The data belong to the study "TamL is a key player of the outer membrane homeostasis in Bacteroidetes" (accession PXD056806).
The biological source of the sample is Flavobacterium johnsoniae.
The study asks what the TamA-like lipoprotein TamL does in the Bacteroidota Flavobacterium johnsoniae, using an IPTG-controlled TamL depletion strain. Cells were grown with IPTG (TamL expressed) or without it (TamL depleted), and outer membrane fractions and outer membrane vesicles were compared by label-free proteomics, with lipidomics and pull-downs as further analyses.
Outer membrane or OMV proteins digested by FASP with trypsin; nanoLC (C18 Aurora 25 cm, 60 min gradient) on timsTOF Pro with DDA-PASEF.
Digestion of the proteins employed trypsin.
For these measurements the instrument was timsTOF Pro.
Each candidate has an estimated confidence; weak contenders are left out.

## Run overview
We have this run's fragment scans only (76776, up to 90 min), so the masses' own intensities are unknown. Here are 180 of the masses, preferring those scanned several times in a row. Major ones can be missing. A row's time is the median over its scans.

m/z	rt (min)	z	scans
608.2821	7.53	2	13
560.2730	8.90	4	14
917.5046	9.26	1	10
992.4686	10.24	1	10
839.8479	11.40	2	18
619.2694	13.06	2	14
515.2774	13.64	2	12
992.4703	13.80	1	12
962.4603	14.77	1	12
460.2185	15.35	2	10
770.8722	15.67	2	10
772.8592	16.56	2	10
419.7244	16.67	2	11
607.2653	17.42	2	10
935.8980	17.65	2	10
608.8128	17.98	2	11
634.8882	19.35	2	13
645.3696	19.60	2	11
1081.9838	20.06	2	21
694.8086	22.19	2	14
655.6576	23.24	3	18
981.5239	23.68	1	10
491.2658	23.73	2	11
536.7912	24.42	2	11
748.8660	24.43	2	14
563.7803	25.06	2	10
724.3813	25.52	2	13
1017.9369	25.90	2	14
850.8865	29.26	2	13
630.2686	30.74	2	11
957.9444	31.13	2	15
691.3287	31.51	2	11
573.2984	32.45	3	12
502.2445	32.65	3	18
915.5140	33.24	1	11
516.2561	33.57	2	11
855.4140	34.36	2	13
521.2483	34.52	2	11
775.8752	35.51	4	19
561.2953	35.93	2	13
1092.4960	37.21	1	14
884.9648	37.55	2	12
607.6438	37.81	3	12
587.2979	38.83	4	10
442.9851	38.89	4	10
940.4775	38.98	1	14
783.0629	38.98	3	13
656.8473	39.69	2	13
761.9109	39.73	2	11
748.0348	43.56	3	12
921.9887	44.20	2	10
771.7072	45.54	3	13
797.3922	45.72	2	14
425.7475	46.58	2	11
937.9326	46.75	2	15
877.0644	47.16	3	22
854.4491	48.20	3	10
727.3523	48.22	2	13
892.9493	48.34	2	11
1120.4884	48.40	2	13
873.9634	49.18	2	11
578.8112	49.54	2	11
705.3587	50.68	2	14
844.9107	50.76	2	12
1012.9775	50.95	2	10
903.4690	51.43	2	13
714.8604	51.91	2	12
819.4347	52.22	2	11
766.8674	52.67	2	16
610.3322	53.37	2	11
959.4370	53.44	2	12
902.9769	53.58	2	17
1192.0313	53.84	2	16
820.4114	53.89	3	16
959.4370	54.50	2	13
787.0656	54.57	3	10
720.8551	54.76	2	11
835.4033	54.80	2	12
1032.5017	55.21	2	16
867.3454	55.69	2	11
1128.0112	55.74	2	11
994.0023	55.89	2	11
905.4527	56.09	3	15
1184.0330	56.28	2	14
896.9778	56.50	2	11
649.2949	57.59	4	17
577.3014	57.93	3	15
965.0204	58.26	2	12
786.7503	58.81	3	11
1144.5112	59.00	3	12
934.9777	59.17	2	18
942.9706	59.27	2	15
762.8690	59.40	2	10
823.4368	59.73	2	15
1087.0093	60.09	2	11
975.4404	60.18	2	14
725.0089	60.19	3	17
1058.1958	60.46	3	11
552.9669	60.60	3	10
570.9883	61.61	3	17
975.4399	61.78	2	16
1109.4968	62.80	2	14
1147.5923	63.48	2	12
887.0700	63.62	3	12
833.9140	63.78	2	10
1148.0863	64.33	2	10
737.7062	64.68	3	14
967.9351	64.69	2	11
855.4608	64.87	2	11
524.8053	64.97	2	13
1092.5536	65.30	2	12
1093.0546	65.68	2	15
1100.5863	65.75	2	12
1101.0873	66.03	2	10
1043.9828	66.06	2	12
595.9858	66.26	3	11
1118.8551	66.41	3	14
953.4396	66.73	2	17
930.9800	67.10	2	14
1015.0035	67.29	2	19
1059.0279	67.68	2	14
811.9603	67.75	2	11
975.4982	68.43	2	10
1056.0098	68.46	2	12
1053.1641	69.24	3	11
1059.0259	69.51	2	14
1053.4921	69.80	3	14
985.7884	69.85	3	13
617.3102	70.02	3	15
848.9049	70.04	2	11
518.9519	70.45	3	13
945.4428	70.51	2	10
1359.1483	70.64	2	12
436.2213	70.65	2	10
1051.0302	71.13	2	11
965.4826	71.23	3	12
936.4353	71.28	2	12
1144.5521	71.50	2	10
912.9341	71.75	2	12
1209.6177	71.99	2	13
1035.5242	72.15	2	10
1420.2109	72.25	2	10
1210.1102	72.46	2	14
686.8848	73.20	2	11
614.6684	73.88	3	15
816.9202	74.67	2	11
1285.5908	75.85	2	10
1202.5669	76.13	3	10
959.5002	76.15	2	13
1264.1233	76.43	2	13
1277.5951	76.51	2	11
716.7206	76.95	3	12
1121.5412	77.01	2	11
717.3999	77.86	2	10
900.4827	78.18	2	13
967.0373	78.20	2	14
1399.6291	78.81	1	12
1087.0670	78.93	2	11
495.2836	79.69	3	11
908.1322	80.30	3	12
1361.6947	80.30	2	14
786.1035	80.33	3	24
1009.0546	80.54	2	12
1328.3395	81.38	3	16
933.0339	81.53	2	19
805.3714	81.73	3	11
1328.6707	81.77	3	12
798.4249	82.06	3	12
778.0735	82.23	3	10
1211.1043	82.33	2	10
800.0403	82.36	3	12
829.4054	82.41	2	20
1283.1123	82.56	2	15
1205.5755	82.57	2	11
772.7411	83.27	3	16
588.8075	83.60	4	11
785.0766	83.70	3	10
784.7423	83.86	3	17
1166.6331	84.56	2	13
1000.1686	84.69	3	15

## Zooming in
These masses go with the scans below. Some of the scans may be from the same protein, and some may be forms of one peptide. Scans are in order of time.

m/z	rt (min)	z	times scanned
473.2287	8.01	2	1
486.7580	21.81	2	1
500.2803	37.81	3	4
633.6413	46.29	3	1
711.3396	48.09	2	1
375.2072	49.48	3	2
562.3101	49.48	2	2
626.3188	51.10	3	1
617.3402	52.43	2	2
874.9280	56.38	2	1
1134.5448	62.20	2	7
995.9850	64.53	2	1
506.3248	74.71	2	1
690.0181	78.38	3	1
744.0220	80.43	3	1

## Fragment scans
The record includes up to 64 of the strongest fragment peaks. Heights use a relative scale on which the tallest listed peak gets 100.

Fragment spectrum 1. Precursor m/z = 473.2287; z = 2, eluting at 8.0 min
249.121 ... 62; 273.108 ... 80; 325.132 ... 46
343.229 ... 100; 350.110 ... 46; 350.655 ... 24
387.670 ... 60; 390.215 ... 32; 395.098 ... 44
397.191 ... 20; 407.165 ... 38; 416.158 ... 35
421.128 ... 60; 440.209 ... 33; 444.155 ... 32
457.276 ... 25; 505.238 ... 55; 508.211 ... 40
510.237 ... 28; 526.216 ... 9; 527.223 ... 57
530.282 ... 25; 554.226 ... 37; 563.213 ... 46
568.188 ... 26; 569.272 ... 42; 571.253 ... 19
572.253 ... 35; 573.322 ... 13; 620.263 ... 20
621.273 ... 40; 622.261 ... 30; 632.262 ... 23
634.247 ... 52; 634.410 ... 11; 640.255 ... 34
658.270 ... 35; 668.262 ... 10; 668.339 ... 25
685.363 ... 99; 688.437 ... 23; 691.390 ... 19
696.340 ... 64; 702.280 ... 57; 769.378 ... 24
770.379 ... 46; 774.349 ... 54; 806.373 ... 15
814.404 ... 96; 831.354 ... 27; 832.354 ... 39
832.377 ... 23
Annotation:
343.229  y3+ +VPK
457.276  y4+ +N
685.363  y6+ +NN
814.404  y7+ +E
702.280  b6+
668.339  y6-NH3+
Ranked matches:
* MENNNVPK	99%
Source protein: Glutamyl-tRNA reductase 1 (hemA1, A5FLE3)

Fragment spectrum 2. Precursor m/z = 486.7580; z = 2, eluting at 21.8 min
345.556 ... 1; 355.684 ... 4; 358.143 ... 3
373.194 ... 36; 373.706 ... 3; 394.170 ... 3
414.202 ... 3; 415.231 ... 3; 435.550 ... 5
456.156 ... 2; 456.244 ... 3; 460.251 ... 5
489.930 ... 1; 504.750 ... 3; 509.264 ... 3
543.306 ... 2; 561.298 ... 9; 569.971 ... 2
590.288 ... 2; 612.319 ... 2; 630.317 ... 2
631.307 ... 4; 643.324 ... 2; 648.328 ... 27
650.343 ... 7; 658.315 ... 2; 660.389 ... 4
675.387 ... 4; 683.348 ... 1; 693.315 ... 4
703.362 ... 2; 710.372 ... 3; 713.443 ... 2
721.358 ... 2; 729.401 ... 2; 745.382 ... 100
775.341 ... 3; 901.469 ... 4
Annotation:
460.251  y4+
561.298  y5+ +T
648.328  y6+ +S
745.382  y7+ +P
373.194  y7++
901.469  y9+ +GV
630.317  y6-H2O+
631.307  y6-NH3+
456.244  internal PSTGL
Ranked matches:
* AGVPSTGLDR	99%
Source protein: Starch-binding associating with outer membrane (SAMN05444388_1079, A0A1M5QF66)

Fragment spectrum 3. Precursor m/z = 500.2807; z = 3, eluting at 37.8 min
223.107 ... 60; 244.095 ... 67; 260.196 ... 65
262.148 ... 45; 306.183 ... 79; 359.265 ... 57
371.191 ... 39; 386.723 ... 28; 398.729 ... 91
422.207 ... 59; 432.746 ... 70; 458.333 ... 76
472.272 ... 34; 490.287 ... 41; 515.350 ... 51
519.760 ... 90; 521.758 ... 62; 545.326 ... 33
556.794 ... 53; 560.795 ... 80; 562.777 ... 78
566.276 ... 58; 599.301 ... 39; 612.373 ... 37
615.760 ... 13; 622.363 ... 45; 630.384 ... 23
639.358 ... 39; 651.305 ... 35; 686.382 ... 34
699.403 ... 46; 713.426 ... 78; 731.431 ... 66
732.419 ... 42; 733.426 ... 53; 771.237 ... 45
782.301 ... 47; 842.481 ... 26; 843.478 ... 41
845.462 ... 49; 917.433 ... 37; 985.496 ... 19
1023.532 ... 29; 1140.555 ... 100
Annotation:
260.196  y2+ +IK
359.265  y3+ +V
458.333  y4+ +V
515.350  y5+ +G
630.384  y6+ +D
731.431  y7+ +T
1023.532  y9+ +YE
560.795  y10++ +P
639.358  b5+
1140.555  b10+
612.373  y6-H2O+
713.426  y7-H2O+
371.191  internal DGVV
Ranked matches:
* HKLPYETDGVVIK	99%
Source protein: DNA ligase (ligA, A5FE87)

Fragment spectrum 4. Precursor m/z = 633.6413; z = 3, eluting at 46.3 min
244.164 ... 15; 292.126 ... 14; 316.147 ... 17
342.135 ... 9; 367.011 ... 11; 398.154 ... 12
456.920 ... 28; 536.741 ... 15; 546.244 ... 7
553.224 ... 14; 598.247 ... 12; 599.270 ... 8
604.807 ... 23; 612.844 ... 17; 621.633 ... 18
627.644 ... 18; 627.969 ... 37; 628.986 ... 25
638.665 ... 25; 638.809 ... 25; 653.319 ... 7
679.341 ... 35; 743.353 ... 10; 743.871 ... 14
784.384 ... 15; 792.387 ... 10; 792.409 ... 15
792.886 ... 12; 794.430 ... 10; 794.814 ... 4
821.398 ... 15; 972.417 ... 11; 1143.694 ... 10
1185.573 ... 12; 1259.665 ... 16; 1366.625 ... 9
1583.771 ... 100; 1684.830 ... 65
Annotation:
679.341  y11++
743.871  y12++ +E
1583.771  y13+ +P
792.387  y13++
1684.830  y14+ +T
316.147  b3+ +DVT
627.644  p-H2O+++
627.969  p-NH3+++
792.886  y13++ 13C
Ranked matches:
* DVTPEDAERYQTIYAK	90%
Source protein: S-adenosylmethionine:tRNA ribosyltransferase-isomerase (queA, A5FMM5)

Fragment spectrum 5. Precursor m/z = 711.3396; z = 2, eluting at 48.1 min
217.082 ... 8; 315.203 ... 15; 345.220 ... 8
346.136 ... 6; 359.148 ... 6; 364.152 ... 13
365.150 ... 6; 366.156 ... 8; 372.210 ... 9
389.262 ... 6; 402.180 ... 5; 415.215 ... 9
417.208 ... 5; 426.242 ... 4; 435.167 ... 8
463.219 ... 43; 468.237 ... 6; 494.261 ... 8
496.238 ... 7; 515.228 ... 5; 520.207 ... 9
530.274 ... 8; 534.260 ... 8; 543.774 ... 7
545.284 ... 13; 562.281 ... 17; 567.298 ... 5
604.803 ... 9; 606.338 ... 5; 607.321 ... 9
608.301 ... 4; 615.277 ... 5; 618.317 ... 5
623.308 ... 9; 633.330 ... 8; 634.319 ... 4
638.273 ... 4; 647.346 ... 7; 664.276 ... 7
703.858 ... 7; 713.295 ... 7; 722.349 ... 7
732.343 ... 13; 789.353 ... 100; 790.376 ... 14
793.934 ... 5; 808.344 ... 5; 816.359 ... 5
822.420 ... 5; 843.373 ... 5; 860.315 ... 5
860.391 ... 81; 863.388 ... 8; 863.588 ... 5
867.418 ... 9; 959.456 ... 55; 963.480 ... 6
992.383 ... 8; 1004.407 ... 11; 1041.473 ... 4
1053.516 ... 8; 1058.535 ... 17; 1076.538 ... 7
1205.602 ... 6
Annotation:
315.203  y3+ +PAK
732.343  y7+
789.353  y8+ +G
860.391  y9+ +A
959.456  y10+ +V
1058.535  y11+ +V
1205.602  y12+ +F
217.082  b2+ +TD
364.152  b3+ +F
463.219  b4+ +V
562.281  b5+ +V
633.330  b6+ +A
843.373  y9-NH3+
346.136  b3-H2O+
Ranked matches:
* TDFVVAGDNMGPAK	99%
Source protein: DNA ligase (ligA, A5FE87)

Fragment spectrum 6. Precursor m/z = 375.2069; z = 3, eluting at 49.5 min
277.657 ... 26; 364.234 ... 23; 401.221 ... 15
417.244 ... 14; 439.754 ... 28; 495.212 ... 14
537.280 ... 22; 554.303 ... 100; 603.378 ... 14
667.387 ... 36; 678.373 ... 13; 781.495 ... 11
Annotation:
417.244  y3+ +LER
554.303  y4+ +H
277.657  y4++
667.387  y5+ +L
537.280  y4-NH3+
364.234  internal ILH
Ranked matches:
* VEDILHLER	90%
Source protein: DNA ligase (ligA, A5FE87)

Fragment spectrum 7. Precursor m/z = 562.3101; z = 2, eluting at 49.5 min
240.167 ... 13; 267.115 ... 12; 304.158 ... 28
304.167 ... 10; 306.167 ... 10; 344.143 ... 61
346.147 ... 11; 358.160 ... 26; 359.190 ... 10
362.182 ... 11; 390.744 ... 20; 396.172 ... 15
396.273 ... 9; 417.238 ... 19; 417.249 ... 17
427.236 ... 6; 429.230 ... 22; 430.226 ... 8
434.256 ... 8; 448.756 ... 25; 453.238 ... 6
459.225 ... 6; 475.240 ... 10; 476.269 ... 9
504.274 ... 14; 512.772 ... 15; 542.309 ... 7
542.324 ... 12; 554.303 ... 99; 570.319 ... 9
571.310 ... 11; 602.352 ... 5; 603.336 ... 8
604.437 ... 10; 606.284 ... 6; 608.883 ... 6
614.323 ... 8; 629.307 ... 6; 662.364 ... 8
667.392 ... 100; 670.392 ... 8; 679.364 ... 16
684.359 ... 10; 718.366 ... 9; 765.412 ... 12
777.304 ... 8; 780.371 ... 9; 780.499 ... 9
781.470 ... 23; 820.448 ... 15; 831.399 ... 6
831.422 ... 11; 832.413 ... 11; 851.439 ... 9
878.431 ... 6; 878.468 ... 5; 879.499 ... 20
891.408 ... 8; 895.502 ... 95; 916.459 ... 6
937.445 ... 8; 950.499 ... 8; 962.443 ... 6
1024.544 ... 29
The same neutral mass as scan 6, in a different charge state and at about the same time. Shared peaks include that scan's y3+, y4+ and y5+.
Annotation:
304.158  y2+ +ER
417.249  y3+ +L
554.303  y4+ +H
667.392  y5+ +L
390.744  y6++ +I
895.502  y7+ +D
1024.544  y8+ +E
512.772  y8++
344.143  b3+ +VED
570.319  b5+ +IL
820.448  b7+ +HL
878.468  y7-NH3+
358.160  internal EDI
Ranked matches:
* VEDILHLER	99%
Source protein: DNA ligase (ligA, A5FE87)

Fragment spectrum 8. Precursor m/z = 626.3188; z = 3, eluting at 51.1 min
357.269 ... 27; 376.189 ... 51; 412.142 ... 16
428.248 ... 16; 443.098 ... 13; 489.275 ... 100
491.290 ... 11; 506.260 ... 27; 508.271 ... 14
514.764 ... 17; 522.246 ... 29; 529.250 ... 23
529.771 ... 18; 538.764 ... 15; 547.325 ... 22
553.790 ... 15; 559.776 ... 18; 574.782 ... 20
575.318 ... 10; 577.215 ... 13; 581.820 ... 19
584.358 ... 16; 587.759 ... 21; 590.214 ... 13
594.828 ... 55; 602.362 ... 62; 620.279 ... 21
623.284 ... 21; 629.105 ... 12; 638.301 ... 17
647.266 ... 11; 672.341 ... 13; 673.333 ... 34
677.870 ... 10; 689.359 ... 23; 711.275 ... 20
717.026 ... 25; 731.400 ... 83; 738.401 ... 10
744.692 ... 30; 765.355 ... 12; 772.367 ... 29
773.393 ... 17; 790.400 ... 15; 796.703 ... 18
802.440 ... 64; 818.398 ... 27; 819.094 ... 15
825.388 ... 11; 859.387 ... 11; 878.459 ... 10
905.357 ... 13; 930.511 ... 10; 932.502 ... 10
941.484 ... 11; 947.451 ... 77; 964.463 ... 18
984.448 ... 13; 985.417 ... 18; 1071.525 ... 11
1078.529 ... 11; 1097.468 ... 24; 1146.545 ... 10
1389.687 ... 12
Annotation:
376.189  y3+ +SNR
489.275  y4+ +I
602.362  y5+ +I
731.400  y6+ +E
802.440  y7+ +A
930.511  y8+ +Q
522.246  y13+++
428.248  b4+
575.318  b5+ +F
689.359  b6+ +N
818.398  b7+ +E
947.451  b8+ +E
1146.545  b10+ +QA
638.301  b11++ +E
584.358  y5-H2O+
672.341  b6-NH3+
529.250  b9-H2O++
547.325  a5+
Ranked matches:
* KIADFNEEQAEIISNR	99%
Source protein: Glutamyl-tRNA reductase 1 (hemA1, A5FLE3)

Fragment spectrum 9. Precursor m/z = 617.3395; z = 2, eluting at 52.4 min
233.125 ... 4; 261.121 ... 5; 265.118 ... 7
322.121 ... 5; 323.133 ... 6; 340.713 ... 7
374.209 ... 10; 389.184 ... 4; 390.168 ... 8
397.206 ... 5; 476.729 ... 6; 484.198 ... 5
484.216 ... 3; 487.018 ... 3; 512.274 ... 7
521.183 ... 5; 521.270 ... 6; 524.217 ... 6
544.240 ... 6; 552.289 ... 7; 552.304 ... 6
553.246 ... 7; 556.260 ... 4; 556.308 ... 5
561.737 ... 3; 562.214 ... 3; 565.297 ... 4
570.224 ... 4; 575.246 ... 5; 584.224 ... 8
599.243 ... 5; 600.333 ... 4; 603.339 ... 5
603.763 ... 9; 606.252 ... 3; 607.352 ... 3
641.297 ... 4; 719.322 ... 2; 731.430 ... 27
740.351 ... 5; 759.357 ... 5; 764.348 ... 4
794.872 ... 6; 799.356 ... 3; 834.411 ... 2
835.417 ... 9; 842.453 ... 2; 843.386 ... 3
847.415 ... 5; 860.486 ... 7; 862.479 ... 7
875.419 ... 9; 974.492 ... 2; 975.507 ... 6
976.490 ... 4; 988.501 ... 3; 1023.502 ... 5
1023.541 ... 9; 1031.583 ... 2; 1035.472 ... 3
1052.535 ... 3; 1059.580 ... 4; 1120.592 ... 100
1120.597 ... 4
Relative to scan 3, this peptide measures about 265.16 Da lighter. Shared peaks include scan 3's y7+ and y9+. Shifted by that mass: scan 3's b5+ to 374.209 (b3+ here), b10+ to 875.419 (b8+ here).
Annotation:
731.430  y7+
860.486  y8+ +E
1023.541  y9+ +Y
512.274  y9++
1120.592  y10+ +P
374.209  b3+ +LPY
719.322  b6+ +ETD
875.419  b8+ +GV
974.492  b9+ +V
552.289  y10-NH3++
390.168  internal PYE
Ranked matches:
* LPYETDGVVIK	99%
Source protein: DNA ligase (ligA, A5FE87)

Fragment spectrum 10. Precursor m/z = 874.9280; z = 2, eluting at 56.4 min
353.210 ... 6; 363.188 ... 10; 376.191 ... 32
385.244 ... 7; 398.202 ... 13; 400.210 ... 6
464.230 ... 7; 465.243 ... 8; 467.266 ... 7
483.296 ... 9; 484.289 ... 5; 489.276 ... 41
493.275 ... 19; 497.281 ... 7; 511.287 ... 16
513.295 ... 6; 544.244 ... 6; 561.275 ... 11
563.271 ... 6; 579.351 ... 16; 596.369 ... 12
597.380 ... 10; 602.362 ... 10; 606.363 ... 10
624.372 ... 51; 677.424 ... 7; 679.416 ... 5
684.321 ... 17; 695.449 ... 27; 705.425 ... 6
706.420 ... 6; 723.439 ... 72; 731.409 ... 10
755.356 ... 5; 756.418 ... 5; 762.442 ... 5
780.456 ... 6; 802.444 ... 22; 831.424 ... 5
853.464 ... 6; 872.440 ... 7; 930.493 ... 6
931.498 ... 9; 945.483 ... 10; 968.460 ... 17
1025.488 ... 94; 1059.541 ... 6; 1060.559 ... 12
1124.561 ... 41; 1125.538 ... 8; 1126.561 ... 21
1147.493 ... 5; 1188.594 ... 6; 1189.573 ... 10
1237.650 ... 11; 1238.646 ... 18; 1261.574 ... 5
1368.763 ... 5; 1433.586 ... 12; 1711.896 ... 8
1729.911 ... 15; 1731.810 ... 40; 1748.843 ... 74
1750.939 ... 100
Compared with scan 8, the neutral mass is about 128.09 Da lighter. Shared peaks include scan 8's y3+, y4+, y5+, y6+, y7+ and y8+. Shifted by that mass: scan 8's b6+ to 561.275 (b5+ here).
Annotation:
376.191  y3+ +SNR
489.276  y4+ +I
602.362  y5+ +I
731.409  y6+ +E
802.444  y7+ +A
930.493  y8+ +Q
1059.541  y9+ +E
1188.594  y10+ +E
561.275  b5+
1147.493  b10+
544.244  b5-NH3+
1748.843  p+
Ranked matches:
* IADFNEEQAEIISNR	90%
Source protein: Glutamyl-tRNA reductase 1 (hemA1, A5FLE3)

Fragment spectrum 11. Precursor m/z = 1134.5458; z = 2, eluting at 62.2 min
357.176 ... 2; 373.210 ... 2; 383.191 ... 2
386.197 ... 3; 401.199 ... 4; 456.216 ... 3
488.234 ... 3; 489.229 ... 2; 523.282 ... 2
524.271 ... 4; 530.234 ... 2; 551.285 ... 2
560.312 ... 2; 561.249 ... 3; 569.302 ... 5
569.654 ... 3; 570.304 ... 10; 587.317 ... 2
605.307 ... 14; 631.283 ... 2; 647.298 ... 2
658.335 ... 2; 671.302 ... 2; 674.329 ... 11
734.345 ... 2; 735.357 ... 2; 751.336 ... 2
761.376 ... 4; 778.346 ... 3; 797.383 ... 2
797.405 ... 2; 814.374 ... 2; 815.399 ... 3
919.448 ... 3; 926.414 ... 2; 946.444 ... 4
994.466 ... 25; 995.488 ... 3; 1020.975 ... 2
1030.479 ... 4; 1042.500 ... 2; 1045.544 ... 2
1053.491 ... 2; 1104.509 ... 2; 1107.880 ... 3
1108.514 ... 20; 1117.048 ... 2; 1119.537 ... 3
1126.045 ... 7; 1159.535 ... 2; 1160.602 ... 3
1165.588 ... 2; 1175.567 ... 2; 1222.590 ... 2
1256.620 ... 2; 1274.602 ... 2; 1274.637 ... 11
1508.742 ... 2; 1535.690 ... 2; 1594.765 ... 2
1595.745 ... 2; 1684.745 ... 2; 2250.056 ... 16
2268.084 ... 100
Annotation:
605.307  y5+
734.345  y6+ +E
994.466  y8+ +PY
1108.514  y9+ +N
1594.765  y14+
1042.500  y19++
401.199  b4+
488.234  b5+ +S
674.329  b7+ +VS
761.376  b8+ +S
946.444  b10+ +AN
1160.602  b12+ +TL
1274.637  b13+ +N
383.191  b4-H2O+
569.302  b6-H2O+
1030.479  b11-NH3+
1256.620  b13-H2O+
373.210  a4+
1126.045  p-NH3++
2268.084  p+
Ranked matches:
* AIESSVSSANTLNPYEGWTNK	99%
Source protein: S-adenosylmethionine:tRNA ribosyltransferase-isomerase (queA, A5FMM5)

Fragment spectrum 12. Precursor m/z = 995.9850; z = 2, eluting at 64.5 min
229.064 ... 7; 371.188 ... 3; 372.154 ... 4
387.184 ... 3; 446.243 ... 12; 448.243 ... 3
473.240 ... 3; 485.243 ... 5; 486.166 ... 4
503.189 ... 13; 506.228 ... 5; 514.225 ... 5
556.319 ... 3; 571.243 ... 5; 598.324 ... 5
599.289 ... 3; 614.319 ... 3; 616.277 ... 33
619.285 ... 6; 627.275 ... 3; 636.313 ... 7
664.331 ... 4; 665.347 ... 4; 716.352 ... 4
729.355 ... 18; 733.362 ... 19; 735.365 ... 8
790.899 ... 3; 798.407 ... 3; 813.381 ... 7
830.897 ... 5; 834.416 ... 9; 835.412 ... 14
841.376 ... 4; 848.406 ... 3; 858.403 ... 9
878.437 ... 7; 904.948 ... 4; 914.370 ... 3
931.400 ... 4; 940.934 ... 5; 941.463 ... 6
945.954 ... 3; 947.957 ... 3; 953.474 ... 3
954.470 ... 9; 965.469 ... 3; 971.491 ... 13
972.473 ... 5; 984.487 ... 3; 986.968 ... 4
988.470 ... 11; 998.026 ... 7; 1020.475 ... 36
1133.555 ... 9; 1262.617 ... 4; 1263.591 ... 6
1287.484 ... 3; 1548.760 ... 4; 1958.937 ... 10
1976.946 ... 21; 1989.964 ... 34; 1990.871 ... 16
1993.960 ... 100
Annotation:
473.240  y4+
636.313  y5+ +Y
733.362  y6+ +P
834.416  y7+ +T
1020.475  y9+ +GE
1133.555  y10+ +I
1262.617  y11+ +E
503.189  b4+
616.277  b5+ +L
729.355  b6+ +I
858.403  b7+ +E
971.491  b8+ +I
619.285  y5-NH3+
229.064  b2-NH3+
486.166  b4-NH3+
841.376  b7-NH3+
953.474  b8-H2O+
954.470  b8-NH3+
986.968  p-H2O++
372.154  internal NQE
Ranked matches:
* MNQELIEIGETPYSNPR	99%
Source protein: DNA ligase (ligA, A5FE87)

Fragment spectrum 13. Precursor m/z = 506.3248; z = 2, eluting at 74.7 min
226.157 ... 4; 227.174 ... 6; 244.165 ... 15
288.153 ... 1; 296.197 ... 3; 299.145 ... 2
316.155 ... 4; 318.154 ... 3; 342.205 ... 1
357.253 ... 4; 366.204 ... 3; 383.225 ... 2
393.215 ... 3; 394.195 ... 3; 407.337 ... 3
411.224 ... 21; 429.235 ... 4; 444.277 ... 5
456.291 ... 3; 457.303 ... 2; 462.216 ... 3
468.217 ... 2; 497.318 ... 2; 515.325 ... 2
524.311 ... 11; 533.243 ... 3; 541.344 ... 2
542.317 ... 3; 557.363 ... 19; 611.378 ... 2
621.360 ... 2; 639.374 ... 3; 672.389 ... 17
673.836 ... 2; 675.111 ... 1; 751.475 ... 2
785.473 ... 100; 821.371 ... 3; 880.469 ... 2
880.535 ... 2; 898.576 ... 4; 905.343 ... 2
Annotation:
244.165  y2+ +PK
357.253  y3+ +I
444.277  y4+ +S
557.363  y5+ +L
672.389  y6+ +D
785.473  y7+ +L
227.174  b2+ +LI
880.535  y8-H2O+
497.318  p-H2O++
429.235  internal LDLS
Ranked matches:
* LILDLSIPK	99%
Source protein: Glutamyl-tRNA reductase 1 (hemA1, A5FLE3)

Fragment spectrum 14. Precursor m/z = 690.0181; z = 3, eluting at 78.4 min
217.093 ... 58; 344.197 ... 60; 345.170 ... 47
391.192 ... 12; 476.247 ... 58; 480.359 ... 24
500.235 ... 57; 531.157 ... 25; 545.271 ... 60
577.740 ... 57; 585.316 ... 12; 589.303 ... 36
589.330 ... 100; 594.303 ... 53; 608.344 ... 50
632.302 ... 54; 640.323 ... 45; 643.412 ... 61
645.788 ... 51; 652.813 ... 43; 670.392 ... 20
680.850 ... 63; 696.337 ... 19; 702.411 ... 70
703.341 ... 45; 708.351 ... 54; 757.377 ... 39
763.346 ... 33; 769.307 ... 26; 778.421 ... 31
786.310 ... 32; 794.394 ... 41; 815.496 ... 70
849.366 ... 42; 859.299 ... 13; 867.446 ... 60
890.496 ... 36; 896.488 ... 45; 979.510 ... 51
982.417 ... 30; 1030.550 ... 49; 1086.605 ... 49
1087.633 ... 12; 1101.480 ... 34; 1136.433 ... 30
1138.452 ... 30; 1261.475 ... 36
Annotation:
476.247  y4+
589.330  y5+ +L
702.411  y6+ +I
815.496  y7+ +L
1086.605  y10+ +GDV
982.417  b8+
344.197  y3-H2O+
345.170  y3-NH3+
849.366  b7-H2O+
1136.433  b10-H2O+
Ranked matches:
* DVINYFDDGDVLILNNTK	90%
Source protein: S-adenosylmethionine:tRNA ribosyltransferase-isomerase (queA, A5FMM5)

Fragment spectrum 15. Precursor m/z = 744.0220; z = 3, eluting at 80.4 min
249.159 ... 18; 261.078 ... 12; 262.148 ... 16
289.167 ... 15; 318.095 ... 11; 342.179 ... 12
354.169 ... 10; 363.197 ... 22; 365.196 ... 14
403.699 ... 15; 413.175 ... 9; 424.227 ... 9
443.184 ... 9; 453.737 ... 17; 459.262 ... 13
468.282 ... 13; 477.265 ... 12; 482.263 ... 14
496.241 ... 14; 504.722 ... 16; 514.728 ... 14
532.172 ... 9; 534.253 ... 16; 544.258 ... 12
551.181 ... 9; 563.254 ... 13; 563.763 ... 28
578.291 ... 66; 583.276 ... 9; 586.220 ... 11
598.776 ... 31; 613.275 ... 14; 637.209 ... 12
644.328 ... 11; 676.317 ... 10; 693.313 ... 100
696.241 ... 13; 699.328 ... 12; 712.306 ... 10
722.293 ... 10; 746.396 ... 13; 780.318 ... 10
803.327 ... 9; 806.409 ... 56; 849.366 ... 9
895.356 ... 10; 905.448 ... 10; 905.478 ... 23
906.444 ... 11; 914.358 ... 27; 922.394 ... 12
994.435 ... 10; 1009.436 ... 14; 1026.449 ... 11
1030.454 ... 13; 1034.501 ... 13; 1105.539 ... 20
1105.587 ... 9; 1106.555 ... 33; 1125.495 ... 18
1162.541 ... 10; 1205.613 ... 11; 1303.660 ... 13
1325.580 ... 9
Annotation:
262.148  y2+ +SR
363.197  y3+ +T
578.291  y5+ +NT
693.313  y6+ +D
806.409  y7+ +I
403.699  y7++
905.478  y8+ +V
1034.501  y9+ +E
1105.539  y10+ +A
424.227  b3+ +LYF
1026.449  b9+
1125.495  b10+ +V
1325.580  b12+ +AE
895.356  b8-H2O+
249.159  a2+
Ranked matches:
* LYFGDDDSLVAEVIDNTTSR	99%
Source protein: S-adenosylmethionine:tRNA ribosyltransferase-isomerase (queA, A5FMM5)

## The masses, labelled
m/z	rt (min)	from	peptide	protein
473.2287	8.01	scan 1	MENNNVPK	hemA1
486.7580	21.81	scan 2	AGVPSTGLDR	Starch-binding associating with outer membrane (A0A1M5QF66)
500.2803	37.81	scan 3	HKLPYETDGVVIK	ligA
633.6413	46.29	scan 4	DVTPEDAERYQTIYAK	queA
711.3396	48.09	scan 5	TDFVVAGDNMGPAK	ligA
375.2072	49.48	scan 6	VEDILHLER	ligA
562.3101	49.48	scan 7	VEDILHLER	ligA
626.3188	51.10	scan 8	KIADFNEEQAEIISNR	hemA1
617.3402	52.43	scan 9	LPYETDGVVIK	ligA
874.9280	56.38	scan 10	IADFNEEQAEIISNR	hemA1
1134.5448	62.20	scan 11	AIESSVSSANTLNPYEGWTNK	queA
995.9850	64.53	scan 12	MNQELIEIGETPYSNPR	ligA
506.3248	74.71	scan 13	LILDLSIPK	hemA1
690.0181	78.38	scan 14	DVINYFDDGDVLILNNTK	queA
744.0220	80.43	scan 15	LYFGDDDSLVAEVIDNTTSR	queA

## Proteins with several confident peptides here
- Scans 1, 8, 10 and 13: 4 peptides of Glutamyl-tRNA reductase 1 (hemA1, A5FLE3). These scans cover residues 1-8, 274-282 and 365-380 of its 416 residues.
- Scans 3, 5, 6, 7, 9 and 12: 5 peptides of DNA ligase (ligA, A5FE87). These scans cover residues 181-197, 273-285, 474-482 and 630-643 of its 668 residues.
- Scans 4, 11, 14 and 15: 4 peptides of S-adenosylmethionine:tRNA ribosyltransferase-isomerase (queA, A5FMM5). These scans cover residues 45-62, 110-129, 163-178 and 267-287 of its 349 residues.